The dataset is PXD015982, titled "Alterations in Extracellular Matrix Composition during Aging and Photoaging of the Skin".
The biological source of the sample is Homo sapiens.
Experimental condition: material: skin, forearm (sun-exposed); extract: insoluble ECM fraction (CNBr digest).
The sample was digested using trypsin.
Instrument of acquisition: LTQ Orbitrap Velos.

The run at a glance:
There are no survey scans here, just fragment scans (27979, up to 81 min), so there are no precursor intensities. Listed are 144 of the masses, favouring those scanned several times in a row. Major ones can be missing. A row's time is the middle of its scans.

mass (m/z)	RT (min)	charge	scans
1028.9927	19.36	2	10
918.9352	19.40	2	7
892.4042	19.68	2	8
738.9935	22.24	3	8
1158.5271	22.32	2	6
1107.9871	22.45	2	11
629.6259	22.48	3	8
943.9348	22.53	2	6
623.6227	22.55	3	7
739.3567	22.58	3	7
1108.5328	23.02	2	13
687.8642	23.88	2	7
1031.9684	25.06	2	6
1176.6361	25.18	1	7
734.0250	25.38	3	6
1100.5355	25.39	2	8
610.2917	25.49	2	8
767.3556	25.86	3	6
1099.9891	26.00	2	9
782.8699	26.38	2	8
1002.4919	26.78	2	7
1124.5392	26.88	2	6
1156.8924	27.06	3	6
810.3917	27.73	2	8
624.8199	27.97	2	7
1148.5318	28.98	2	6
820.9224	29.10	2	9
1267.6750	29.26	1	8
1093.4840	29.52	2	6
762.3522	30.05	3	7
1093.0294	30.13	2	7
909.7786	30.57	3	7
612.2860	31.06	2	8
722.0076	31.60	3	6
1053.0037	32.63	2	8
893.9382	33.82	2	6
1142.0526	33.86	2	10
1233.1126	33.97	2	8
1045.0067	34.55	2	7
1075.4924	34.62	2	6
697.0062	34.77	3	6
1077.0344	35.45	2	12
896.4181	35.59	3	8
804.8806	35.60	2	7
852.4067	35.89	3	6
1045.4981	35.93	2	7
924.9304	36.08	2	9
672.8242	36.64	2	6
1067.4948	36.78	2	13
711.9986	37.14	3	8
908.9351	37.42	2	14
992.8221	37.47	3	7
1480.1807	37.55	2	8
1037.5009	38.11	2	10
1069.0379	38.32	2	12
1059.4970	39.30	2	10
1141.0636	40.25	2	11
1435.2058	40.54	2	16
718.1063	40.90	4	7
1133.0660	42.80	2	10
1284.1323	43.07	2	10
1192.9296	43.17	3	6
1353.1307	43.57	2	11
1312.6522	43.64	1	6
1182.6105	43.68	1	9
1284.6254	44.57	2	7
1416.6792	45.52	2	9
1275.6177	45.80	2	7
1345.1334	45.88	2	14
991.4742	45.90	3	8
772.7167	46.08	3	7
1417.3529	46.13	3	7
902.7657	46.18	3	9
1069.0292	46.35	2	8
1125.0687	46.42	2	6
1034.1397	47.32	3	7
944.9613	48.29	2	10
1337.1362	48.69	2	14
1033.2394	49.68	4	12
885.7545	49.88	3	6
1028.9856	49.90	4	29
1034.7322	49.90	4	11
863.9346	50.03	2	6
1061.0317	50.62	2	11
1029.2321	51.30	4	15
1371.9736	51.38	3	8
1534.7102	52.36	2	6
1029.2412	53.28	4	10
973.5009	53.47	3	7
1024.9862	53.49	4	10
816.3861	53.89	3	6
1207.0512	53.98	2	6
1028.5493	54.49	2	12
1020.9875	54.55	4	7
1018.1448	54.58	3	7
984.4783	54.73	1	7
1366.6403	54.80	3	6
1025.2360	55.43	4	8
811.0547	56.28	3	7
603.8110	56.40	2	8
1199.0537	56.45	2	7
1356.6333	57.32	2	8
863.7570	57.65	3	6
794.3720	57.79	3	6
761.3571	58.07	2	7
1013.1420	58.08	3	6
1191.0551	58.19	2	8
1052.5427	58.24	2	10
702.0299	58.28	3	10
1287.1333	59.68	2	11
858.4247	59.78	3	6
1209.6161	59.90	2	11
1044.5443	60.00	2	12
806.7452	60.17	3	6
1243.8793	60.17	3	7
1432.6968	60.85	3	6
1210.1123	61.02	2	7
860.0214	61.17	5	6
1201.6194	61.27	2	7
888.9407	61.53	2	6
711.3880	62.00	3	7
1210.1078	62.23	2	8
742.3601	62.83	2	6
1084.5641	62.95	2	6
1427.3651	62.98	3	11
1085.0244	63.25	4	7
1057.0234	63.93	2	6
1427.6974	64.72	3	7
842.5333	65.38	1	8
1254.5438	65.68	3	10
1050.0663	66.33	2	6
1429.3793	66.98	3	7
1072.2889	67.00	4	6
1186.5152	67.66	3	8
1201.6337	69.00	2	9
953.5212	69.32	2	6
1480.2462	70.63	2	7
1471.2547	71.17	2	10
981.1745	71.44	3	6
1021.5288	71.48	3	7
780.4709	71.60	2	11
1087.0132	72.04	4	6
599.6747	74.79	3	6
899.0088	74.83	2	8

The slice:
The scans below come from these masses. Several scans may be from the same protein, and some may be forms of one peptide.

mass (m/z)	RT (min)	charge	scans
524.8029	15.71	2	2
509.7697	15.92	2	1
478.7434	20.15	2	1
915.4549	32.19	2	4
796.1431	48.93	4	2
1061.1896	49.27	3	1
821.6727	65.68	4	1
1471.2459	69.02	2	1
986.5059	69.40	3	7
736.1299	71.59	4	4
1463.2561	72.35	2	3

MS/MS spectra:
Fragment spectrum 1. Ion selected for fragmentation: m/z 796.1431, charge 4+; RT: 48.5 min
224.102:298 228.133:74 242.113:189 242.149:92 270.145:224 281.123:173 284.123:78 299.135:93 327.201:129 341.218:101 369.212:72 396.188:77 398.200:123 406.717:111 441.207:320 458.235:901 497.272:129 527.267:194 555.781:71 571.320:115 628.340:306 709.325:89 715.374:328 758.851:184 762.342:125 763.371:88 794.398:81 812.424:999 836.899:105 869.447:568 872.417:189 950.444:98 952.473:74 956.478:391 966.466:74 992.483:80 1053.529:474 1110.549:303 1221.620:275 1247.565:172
Peak labels: y4+ = 458.235, y5+ = 571.320, y6+ = 628.340, y7+ = 715.374, y8+ = 812.424, y8++ = 406.717, y9+ = 869.447, y10+ = 956.478, y11+ = 1053.529, y11++ = 527.267, y12+ = 1110.549, y12++ = 555.781, b3+ = 242.113, b4+ = 299.135, b5+ = 396.188, b9+ = 762.342, b14+ = 1247.565, b16++ = 709.325, b17++ = 758.851, b19++ = 836.899, b20++ = 872.417, y4-NH3+ = 441.207, y8-NH3++ = 398.200, b3-H2O+ = 224.102, b4-H2O+ = 281.123, int. VGA = 228.133, int. P(ox)GV = 270.145, int. PGE = 284.123, int. VVGA = 327.201, int. P(ox)GVV = 369.212, int. P(ox)GVVGA = 497.272
Peptide call: GPSGPPGPDGNKGEP(ox)GVVGAVGTAGPSGPSGLPGER - likely
From: Collagen alpha-2(I) chain (COL1A2, P08123), if the peptide is right

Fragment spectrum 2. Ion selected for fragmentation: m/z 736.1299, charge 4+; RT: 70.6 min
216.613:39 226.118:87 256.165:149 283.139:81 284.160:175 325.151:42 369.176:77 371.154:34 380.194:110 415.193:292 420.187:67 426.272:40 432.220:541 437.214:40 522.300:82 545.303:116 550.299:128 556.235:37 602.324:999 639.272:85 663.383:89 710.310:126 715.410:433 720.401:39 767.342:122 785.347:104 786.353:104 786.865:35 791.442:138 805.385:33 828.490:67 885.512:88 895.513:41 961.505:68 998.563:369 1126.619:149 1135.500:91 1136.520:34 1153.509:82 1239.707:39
Peak labels: y4+ = 432.220, y4++ = 216.613, y5+ = 545.303, y6+ = 602.324, y7+ = 715.410, y8+ = 828.490, y9+ = 885.512, y10+ = 998.563, y12+ = 1126.619, y13+ = 1239.707, b7+ = 556.235, b10+ = 785.347, b14+ = 1153.509, y4-NH3+ = 415.193, b8-H2O+ = 639.272, b9-H2O+ = 710.310, b14-H2O+ = 1135.500, int. PQ = 226.118, int. GPQ = 283.139, int. P(ox)GI = 284.160, int. GPP(ox)G = 325.151, int. PP(ox)GT = 369.176, int. PSGE = 371.154, int. PGPQ = 380.194, int. PGPQG = 437.214, int. PGPQGL = 550.299, b10+ iso1 = 786.353
Peptide call: GPSGEAGTAGPP(ox)GTPGPQGLLGAP(ox)GILGLP(ox)GSR - unlikely
From: Collagen alpha-2(I) chain (COL1A2, P08123), if the peptide is right

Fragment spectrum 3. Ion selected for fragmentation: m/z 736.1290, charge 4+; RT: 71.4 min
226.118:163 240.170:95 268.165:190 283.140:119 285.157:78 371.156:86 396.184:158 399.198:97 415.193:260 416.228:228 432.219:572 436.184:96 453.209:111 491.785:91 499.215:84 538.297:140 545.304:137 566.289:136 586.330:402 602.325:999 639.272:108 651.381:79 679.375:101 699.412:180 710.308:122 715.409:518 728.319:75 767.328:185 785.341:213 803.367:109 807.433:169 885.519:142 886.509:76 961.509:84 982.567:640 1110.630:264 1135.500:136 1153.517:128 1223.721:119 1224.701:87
Peak labels: y4+ = 432.219, y5+ = 545.304, y6+ = 602.325, y7+ = 715.409, y9+ = 885.519, y10+ = 982.567, y10++ = 491.785, y12+ = 1110.630, y13+ = 1223.721, b6+ = 499.215, b9+ = 728.319, b10+ = 785.341, b14+ = 1153.517, y4-NH3+ = 415.193, b8-H2O+ = 639.272, b9-H2O+ = 710.308, b10-H2O+ = 767.328, b14-H2O+ = 1135.500, int. PQ = 226.118, int. PGI = 268.165, int. GPQ = 283.140, int. PSGE = 371.156, int. P(ox)GPQ = 396.184, int. P(ox)GPQG = 453.209, int. P(ox)GPQGL = 566.289
Peptide call: GPSGEAGTAGPP(ox)GTP(ox)GPQGLLGAPGILGLP(ox)GSR - unlikely
From: Collagen alpha-2(I) chain (COL1A2, P08123), if the peptide is right

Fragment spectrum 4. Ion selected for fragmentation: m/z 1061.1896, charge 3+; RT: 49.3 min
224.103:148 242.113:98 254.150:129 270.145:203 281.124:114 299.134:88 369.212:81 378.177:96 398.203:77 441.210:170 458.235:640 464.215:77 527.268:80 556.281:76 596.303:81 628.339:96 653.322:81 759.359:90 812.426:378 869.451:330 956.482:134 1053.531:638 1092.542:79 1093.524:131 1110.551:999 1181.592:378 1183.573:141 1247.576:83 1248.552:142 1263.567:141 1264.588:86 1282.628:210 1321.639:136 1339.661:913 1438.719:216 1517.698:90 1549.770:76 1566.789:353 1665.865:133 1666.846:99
Peak labels: y4+ = 458.235, y6+ = 628.339, y8+ = 812.426, y9+ = 869.451, y10+ = 956.482, y11+ = 1053.531, y11++ = 527.268, y12+ = 1110.551, y13+ = 1181.592, y14+ = 1282.628, y15+ = 1339.661, y16+ = 1438.719, y18+ = 1566.789, y19+ = 1665.865, b3+ = 242.113, b4+ = 299.134, b14+ = 1263.567, y4-NH3+ = 441.210, y8-NH3++ = 398.203, y12-H2O+ = 1092.542, y12-NH3+ = 1093.524, y15-H2O+ = 1321.639, y18-NH3+ = 1549.770, b3-H2O+ = 224.103, b4-H2O+ = 281.124, b5-H2O+ = 378.177, int. PGV = 254.150
Peptide call: GPSGPP(ox)GPDGNKGEPGVVGAVGTAGPSGPSGLPGER - unlikely; or GPSGPPGPDGNKGEP(ox)GVVGAVGTAGPSGPSGLPGER - unlikely
From: Collagen alpha-2(I) chain (COL1A2, P08123), if the peptide is right

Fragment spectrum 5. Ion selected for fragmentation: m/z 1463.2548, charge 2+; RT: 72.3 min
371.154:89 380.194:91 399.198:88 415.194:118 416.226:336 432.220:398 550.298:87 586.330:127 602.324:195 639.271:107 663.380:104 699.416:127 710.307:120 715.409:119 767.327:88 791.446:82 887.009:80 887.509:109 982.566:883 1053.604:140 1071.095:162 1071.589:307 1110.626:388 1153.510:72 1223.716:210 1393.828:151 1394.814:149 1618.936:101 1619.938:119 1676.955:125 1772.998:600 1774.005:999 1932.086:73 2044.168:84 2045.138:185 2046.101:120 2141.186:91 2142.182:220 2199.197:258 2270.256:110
Peak labels: y4+ = 432.220, y6+ = 602.324, y7+ = 715.409, y10+ = 982.566, y11+ = 1053.604, y12+ = 1110.626, y13+ = 1223.716, y15+ = 1393.828, y17+ = 1618.936, y19+ = 1772.998, y19++ = 887.009, y23+ = 2141.186, y23++ = 1071.095, b14+ = 1153.510, y4-NH3+ = 415.194, b8-H2O+ = 639.271, b9-H2O+ = 710.307, b10-H2O+ = 767.327, int. PSGE = 371.154, int. PGPQ = 380.194, int. PGPQGL = 550.298, y19++ iso1 = 887.509, y23++ iso1 = 1071.589, y17+ iso1 = 1619.938, y19+ iso1 = 1774.005, y23+ iso1 = 2142.182
Peptide call: GPSGEAGTAGPP(ox)GTPGPQGLLGAPGILGLP(ox)GSR - unlikely; or GPSGEAGTAGPP(ox)GTPGPQGLLGAP(ox)GILGLPGSR - unlikely
From: Collagen alpha-2(I) chain (COL1A2, P08123), if the peptide is right

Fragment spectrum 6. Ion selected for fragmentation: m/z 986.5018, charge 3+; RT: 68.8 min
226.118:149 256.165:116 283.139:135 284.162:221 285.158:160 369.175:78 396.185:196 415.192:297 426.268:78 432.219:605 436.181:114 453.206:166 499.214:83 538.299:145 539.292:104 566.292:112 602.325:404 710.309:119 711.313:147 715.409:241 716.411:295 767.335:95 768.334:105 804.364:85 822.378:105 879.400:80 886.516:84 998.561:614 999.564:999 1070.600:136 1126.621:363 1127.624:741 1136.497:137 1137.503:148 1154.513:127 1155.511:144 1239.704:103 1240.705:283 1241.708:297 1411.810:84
Peak labels: y4+ = 432.219, y6+ = 602.325, y7+ = 715.409, y10+ = 998.561, y12+ = 1126.621, y13+ = 1239.704, b6+ = 499.214, y4-NH3+ = 415.192, b9-H2O+ = 710.309, b10-H2O+ = 767.335, int. AGP = 226.118, int. GPQ = 283.139, int. P(ox)GI = 284.162, int. PP(ox)GT = 369.175, int. P(ox)GPQ = 396.185, int. P(ox)GPQG = 453.206, int. P(ox)GPQGL = 566.292
Peptide call: GPSGEAGTAGPP(ox)GTP(ox)GPQGLLGAP(ox)GILGLP(ox)GSR - unlikely; or GPSGEAGTAGPPGTP(ox)GP(ox)QGLLGAP(ox)GILGLP(ox)GSR - unlikely
From: Collagen alpha-2(I) chain (COL1A2, P08123), if the peptide is right

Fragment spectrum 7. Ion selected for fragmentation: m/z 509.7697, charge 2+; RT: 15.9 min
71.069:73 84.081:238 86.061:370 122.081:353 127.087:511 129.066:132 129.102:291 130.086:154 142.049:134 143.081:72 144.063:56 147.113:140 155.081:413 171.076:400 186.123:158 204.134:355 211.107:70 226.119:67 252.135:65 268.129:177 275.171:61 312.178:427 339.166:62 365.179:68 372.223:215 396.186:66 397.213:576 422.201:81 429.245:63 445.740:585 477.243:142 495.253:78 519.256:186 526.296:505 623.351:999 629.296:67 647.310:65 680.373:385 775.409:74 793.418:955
Peak labels: y1+ = 147.113, y2+ = 204.134, y3+ = 275.171, y4+ = 372.223, y5+ = 429.245, y6+ = 526.296, y7+ = 623.351, y7++ = 312.178, y8+ = 680.373, b4+ = 339.166, b5+ = 396.186, b8+ = 647.310, y1-H2O+ = 129.102, y1-NH3+ = 130.086, y2-H2O+ = 186.123, int. GPA = 226.119, int. GPP = 252.135, int. PPGPAG = 477.243, Imm-K-NH3 = 84.081
Peptide call: SGPPGPPGPAGK - confident
From: Collagen alpha-2(I) chain (COL1A2, P08123)

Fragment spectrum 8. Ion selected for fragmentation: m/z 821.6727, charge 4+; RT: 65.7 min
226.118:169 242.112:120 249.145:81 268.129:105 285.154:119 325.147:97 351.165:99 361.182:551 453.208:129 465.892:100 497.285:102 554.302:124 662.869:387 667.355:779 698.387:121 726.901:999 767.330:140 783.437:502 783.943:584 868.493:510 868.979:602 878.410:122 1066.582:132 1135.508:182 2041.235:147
Peak labels: y3+ = 361.182, y13++ = 662.869, y14++ = 698.387, y15++ = 726.901, y16++ = 783.437, y18++ = 868.493, b3+ = 242.112, b10-H2O+ = 767.330, b14-H2O+ = 1135.508, int. PQ = 226.118, int. GPP(ox) = 268.129, int. P(ox)GPQG = 453.208, y16++ iso1 = 783.943
Peptide call: GPSGEAGTAGPP(ox)GTP(ox)GPQGLLGAP(ox)GILGLPGSRGER - unlikely; or GPSGEAGTAGPP(ox)GTP(ox)GPQGLLGAPGILGLP(ox)GSRGER - unlikely
From: Collagen alpha-2(I) chain (COL1A2, P08123), if the peptide is right

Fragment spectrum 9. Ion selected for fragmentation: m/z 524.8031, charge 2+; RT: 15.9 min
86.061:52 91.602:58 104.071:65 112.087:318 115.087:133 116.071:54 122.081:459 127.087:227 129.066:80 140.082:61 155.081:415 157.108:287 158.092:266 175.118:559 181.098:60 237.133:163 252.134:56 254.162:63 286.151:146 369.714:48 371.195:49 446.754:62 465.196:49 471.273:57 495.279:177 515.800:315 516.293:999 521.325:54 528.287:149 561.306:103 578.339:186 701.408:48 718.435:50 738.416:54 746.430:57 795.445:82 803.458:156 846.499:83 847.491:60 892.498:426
Peak labels: y1+ = 175.118, y5+ = 471.273, y6+ = 528.287, y8+ = 738.416, y8++ = 369.714, y9+ = 795.445, y10+ = 892.498, y10++ = 446.754, b2+ = 254.162, b5+ = 521.325, b6+ = 578.339, b8+ = 746.430, b9+ = 803.458, y1-H2O+ = 157.108, y1-NH3+ = 158.092, y3-NH3+ = 286.151, b2-NH3+ = 237.133, b6-NH3+ = 561.306, a8+ = 718.435, precursor-H2O++ = 515.800, precursor-NH3++ = 516.293, int. PG-CO = 127.087, int. AG = 129.066, int. PG = 155.081, int. PGP = 252.134, Imm-R-NH3 = 112.087
Peptide call: RPGPIGPAGAR - confident
From: Collagen alpha-2(I) chain (COL1A2, P08123)

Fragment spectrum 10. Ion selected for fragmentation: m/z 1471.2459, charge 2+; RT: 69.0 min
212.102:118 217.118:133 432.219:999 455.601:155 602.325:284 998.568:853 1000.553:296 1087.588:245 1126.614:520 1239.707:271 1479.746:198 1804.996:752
Peak labels: y4+ = 432.219, y6+ = 602.325, y10+ = 998.568, y12+ = 1126.614, y13+ = 1239.707, y19+ = 1804.996
Peptide call: GPSGEAGTAGPPGTP(ox)GPQGLLGAP(ox)GILGLP(ox)GSR - unlikely
From: Collagen alpha-2(I) chain (COL1A2, P08123), if the peptide is right

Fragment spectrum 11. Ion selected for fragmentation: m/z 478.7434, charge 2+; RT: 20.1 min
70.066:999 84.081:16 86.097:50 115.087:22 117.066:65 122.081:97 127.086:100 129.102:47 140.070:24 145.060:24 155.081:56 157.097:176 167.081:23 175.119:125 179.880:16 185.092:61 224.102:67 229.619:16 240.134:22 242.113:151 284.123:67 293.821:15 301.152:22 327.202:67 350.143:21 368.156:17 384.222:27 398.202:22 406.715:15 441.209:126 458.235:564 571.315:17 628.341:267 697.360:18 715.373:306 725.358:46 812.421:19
Peak labels: y1+ = 175.119, y4+ = 458.235, y5+ = 571.315, y6+ = 628.341, y7+ = 715.373, y8+ = 812.421, y8++ = 406.715, b2+ = 145.060, b3+ = 242.113, y4-NH3+ = 441.209, y7-H2O+ = 697.360, y8-NH3++ = 398.202, b3-H2O+ = 224.102, b5-H2O+ = 368.156, a2+ = 117.066, int. GP-CO = 127.086, int. GP = 155.081, int. PS-CO = 157.097, int. PS-H2O = 167.081, int. PS = 185.092, int. PGE = 284.123, Imm-P = 70.066, Imm-L/I = 86.097
Peptide call: SGPSGLPGER - confident
From: Collagen alpha-2(I) chain (COL1A2, P08123)

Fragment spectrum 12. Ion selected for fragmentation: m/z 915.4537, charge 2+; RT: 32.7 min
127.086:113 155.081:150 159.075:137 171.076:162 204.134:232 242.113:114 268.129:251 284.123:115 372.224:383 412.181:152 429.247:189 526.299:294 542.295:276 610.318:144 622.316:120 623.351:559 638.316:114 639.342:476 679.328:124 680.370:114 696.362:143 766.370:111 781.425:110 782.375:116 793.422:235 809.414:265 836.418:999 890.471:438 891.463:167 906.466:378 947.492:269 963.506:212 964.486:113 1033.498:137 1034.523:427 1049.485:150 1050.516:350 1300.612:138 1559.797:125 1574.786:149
Peak labels: y2+ = 204.134, y4+ = 372.224, y5+ = 429.247, y6+ = 526.299, y7+ = 623.351, y8+ = 680.370, y9+ = 793.422, y10+ = 890.471, y11+ = 947.492, y12+ = 1034.523, y18+ = 1574.786, y19++ = 836.418, b2+ = 159.075, int. GP-CO = 127.086, int. GP = 155.081, int. P(ox)G = 171.076, int. SGP = 242.113, int. GPP(ox) = 268.129, int. P(ox)GP(ox) = 284.123
Peptide call: TGPP(ox)GP(ox)SGISGPP(ox)GPPGPAGK - possible; or TGPP(ox)GP(ox)SGISGPPGPP(ox)GPAGK - unlikely; or TGP(ox)P(ox)GPSGISGPP(ox)GPPGPAGK - unlikely
From: Collagen alpha-2(I) chain (COL1A2, P08123), if the peptide is right

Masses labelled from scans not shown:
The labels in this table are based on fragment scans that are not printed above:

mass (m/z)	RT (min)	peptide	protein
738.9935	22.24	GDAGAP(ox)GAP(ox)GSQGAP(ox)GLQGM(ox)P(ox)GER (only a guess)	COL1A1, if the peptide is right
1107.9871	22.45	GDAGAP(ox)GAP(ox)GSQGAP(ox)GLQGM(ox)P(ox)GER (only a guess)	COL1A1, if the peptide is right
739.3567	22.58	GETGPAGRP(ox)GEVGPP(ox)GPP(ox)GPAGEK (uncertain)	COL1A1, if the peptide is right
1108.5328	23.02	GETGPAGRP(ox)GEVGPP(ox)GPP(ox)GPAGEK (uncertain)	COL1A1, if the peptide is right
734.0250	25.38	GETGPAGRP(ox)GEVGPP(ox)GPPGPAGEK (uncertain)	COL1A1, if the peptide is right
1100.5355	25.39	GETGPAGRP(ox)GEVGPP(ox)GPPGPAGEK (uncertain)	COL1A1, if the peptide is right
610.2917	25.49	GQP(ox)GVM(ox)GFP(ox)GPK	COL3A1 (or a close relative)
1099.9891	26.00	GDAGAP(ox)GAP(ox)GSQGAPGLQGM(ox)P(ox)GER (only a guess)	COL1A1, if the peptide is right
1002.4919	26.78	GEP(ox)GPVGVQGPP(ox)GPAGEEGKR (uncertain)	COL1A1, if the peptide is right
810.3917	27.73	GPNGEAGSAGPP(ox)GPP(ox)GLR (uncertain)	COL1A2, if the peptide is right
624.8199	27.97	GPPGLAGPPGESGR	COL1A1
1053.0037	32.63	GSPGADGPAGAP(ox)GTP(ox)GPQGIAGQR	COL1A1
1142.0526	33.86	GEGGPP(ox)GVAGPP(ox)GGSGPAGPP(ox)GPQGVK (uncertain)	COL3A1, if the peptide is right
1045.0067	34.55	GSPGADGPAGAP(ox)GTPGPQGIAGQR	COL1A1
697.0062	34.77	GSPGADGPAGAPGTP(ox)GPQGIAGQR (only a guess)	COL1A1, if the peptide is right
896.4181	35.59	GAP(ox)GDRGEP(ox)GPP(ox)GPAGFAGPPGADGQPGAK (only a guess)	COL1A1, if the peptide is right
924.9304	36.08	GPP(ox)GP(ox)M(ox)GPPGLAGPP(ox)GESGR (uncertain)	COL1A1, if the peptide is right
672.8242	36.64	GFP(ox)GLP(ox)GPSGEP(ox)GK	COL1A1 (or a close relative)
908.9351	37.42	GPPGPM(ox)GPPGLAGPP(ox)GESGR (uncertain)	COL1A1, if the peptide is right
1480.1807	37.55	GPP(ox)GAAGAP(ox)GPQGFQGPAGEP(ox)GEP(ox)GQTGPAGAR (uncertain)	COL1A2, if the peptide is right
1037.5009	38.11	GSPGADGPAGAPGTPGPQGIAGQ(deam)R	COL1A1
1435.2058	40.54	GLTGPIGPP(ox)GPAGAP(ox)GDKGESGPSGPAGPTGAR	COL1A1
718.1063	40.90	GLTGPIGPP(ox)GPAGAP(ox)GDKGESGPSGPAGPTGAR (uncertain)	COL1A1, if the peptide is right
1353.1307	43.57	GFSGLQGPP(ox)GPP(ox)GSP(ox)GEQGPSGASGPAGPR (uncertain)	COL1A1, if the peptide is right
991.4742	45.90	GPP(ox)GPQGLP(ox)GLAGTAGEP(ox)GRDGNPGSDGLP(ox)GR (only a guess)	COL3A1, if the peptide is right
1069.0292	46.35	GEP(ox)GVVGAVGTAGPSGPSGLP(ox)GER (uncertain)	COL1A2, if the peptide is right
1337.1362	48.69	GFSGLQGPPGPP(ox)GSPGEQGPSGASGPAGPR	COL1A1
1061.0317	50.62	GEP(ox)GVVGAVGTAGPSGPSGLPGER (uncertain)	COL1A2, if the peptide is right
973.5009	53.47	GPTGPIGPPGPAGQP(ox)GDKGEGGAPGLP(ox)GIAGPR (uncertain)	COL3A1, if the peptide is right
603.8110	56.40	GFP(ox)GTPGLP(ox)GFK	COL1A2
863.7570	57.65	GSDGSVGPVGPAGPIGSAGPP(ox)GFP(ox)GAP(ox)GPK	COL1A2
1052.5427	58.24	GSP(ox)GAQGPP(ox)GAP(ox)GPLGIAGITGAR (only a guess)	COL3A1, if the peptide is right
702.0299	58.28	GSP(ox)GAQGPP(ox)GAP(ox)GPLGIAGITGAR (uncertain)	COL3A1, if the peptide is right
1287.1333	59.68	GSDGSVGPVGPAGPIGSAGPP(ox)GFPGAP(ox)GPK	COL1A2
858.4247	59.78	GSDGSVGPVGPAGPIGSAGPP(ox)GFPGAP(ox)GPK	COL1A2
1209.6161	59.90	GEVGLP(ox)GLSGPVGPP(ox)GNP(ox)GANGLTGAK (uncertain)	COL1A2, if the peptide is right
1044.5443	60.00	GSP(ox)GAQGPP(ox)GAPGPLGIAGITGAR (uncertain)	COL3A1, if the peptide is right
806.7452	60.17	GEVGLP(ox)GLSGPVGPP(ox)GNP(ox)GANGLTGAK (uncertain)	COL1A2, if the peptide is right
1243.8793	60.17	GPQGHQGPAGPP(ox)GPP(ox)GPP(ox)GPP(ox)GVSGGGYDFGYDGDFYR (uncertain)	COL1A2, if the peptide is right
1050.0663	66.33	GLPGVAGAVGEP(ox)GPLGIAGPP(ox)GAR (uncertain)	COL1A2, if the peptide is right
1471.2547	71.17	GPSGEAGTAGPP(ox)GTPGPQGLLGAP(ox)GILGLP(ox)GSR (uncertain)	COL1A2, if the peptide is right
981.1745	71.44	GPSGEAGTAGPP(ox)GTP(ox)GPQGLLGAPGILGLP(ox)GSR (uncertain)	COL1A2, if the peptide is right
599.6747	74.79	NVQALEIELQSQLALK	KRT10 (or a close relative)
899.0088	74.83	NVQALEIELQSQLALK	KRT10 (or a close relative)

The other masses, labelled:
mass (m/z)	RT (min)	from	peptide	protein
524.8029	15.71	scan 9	RPGPIGPAGAR	COL1A2
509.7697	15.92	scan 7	SGPPGPPGPAGK	COL1A2
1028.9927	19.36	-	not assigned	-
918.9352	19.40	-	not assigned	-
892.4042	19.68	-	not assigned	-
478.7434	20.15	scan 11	SGPSGLPGER	COL1A2
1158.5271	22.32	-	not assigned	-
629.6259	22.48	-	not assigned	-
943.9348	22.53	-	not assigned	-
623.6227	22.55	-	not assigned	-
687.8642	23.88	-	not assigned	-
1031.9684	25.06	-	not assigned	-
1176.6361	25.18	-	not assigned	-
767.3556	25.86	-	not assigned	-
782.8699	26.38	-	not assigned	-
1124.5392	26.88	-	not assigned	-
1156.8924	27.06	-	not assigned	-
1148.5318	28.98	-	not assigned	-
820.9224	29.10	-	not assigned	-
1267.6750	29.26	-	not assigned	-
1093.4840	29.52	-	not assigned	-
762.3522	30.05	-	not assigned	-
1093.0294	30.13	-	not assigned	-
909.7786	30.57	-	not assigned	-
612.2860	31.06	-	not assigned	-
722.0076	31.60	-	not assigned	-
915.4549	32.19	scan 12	TGPP(ox)GP(ox)SGISGPP(ox)GPPGPAGK (only a guess)	COL1A2, if the peptide is right
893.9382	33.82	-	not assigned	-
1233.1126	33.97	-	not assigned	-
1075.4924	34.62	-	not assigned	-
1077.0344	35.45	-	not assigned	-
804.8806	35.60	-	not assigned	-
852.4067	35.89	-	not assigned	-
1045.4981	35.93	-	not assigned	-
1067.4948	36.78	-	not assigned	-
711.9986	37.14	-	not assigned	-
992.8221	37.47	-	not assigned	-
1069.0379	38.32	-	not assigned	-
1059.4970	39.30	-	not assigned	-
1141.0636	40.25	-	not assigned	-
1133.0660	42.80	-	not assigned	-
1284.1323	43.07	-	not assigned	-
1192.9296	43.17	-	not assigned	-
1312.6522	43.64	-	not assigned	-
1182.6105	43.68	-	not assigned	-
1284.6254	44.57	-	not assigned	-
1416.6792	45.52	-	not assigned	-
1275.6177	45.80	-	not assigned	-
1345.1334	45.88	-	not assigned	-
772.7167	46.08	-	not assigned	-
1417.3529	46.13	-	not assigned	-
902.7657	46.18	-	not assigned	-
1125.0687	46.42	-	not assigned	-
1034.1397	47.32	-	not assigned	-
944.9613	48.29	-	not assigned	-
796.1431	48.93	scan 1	GPSGPPGPDGNKGEP(ox)GVVGAVGTAGPSGPSGLPGER (uncertain)	COL1A2, if the peptide is right
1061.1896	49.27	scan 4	GPSGPP(ox)GPDGNKGEPGVVGAVGTAGPSGPSGLPGER (only a guess)	COL1A2, if the peptide is right
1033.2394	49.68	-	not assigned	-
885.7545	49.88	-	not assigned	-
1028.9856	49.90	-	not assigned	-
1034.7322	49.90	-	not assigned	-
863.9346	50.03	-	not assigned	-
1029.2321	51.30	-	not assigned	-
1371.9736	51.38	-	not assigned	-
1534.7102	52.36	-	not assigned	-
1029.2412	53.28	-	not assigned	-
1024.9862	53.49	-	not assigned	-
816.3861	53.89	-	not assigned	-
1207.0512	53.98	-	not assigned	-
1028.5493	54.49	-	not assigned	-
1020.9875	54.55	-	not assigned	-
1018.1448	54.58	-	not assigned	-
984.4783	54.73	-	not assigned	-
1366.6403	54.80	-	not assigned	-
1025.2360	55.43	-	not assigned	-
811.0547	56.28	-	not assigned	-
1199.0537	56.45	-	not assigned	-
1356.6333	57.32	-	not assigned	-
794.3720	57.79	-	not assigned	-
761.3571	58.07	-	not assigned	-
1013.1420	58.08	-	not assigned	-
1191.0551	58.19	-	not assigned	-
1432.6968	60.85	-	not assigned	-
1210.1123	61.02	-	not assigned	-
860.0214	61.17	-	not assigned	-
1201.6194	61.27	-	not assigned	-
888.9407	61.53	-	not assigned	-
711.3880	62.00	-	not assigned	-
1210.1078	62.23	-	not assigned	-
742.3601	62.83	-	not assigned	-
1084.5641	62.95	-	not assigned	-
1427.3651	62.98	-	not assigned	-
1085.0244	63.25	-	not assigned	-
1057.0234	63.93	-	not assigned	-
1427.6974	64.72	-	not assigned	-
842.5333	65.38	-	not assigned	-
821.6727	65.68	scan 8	GPSGEAGTAGPP(ox)GTP(ox)GPQGLLGAP(ox)GILGLPGSRGER (only a guess)	COL1A2, if the peptide is right
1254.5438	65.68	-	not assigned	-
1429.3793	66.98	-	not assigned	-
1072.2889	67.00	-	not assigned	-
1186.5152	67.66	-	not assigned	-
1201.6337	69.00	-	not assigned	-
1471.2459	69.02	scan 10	GPSGEAGTAGPPGTP(ox)GPQGLLGAP(ox)GILGLP(ox)GSR (only a guess)	COL1A2, if the peptide is right
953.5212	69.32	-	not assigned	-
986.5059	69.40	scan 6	GPSGEAGTAGPP(ox)GTP(ox)GPQGLLGAP(ox)GILGLP(ox)GSR (only a guess)	COL1A2, if the peptide is right
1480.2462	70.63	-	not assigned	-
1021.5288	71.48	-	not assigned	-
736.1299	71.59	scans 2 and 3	GPSGEAGTAGPP(ox)GTPGPQGLLGAP(ox)GILGLP(ox)GSR (only a guess)	COL1A2, if the peptide is right
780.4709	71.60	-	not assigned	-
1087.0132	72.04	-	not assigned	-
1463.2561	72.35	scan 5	GPSGEAGTAGPP(ox)GTPGPQGLLGAPGILGLP(ox)GSR (only a guess)	COL1A2, if the peptide is right

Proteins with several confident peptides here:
- Scans 7, 9 and 11: 3 peptides of Collagen alpha-2(I) chain (COL1A2, P08123). These scans cover residues 476-486, 636-645 and 804-815 of its 1366 residues. Scans 1, 2, 3, 4, 5, 6, 8, 10 and 12 may belong here too.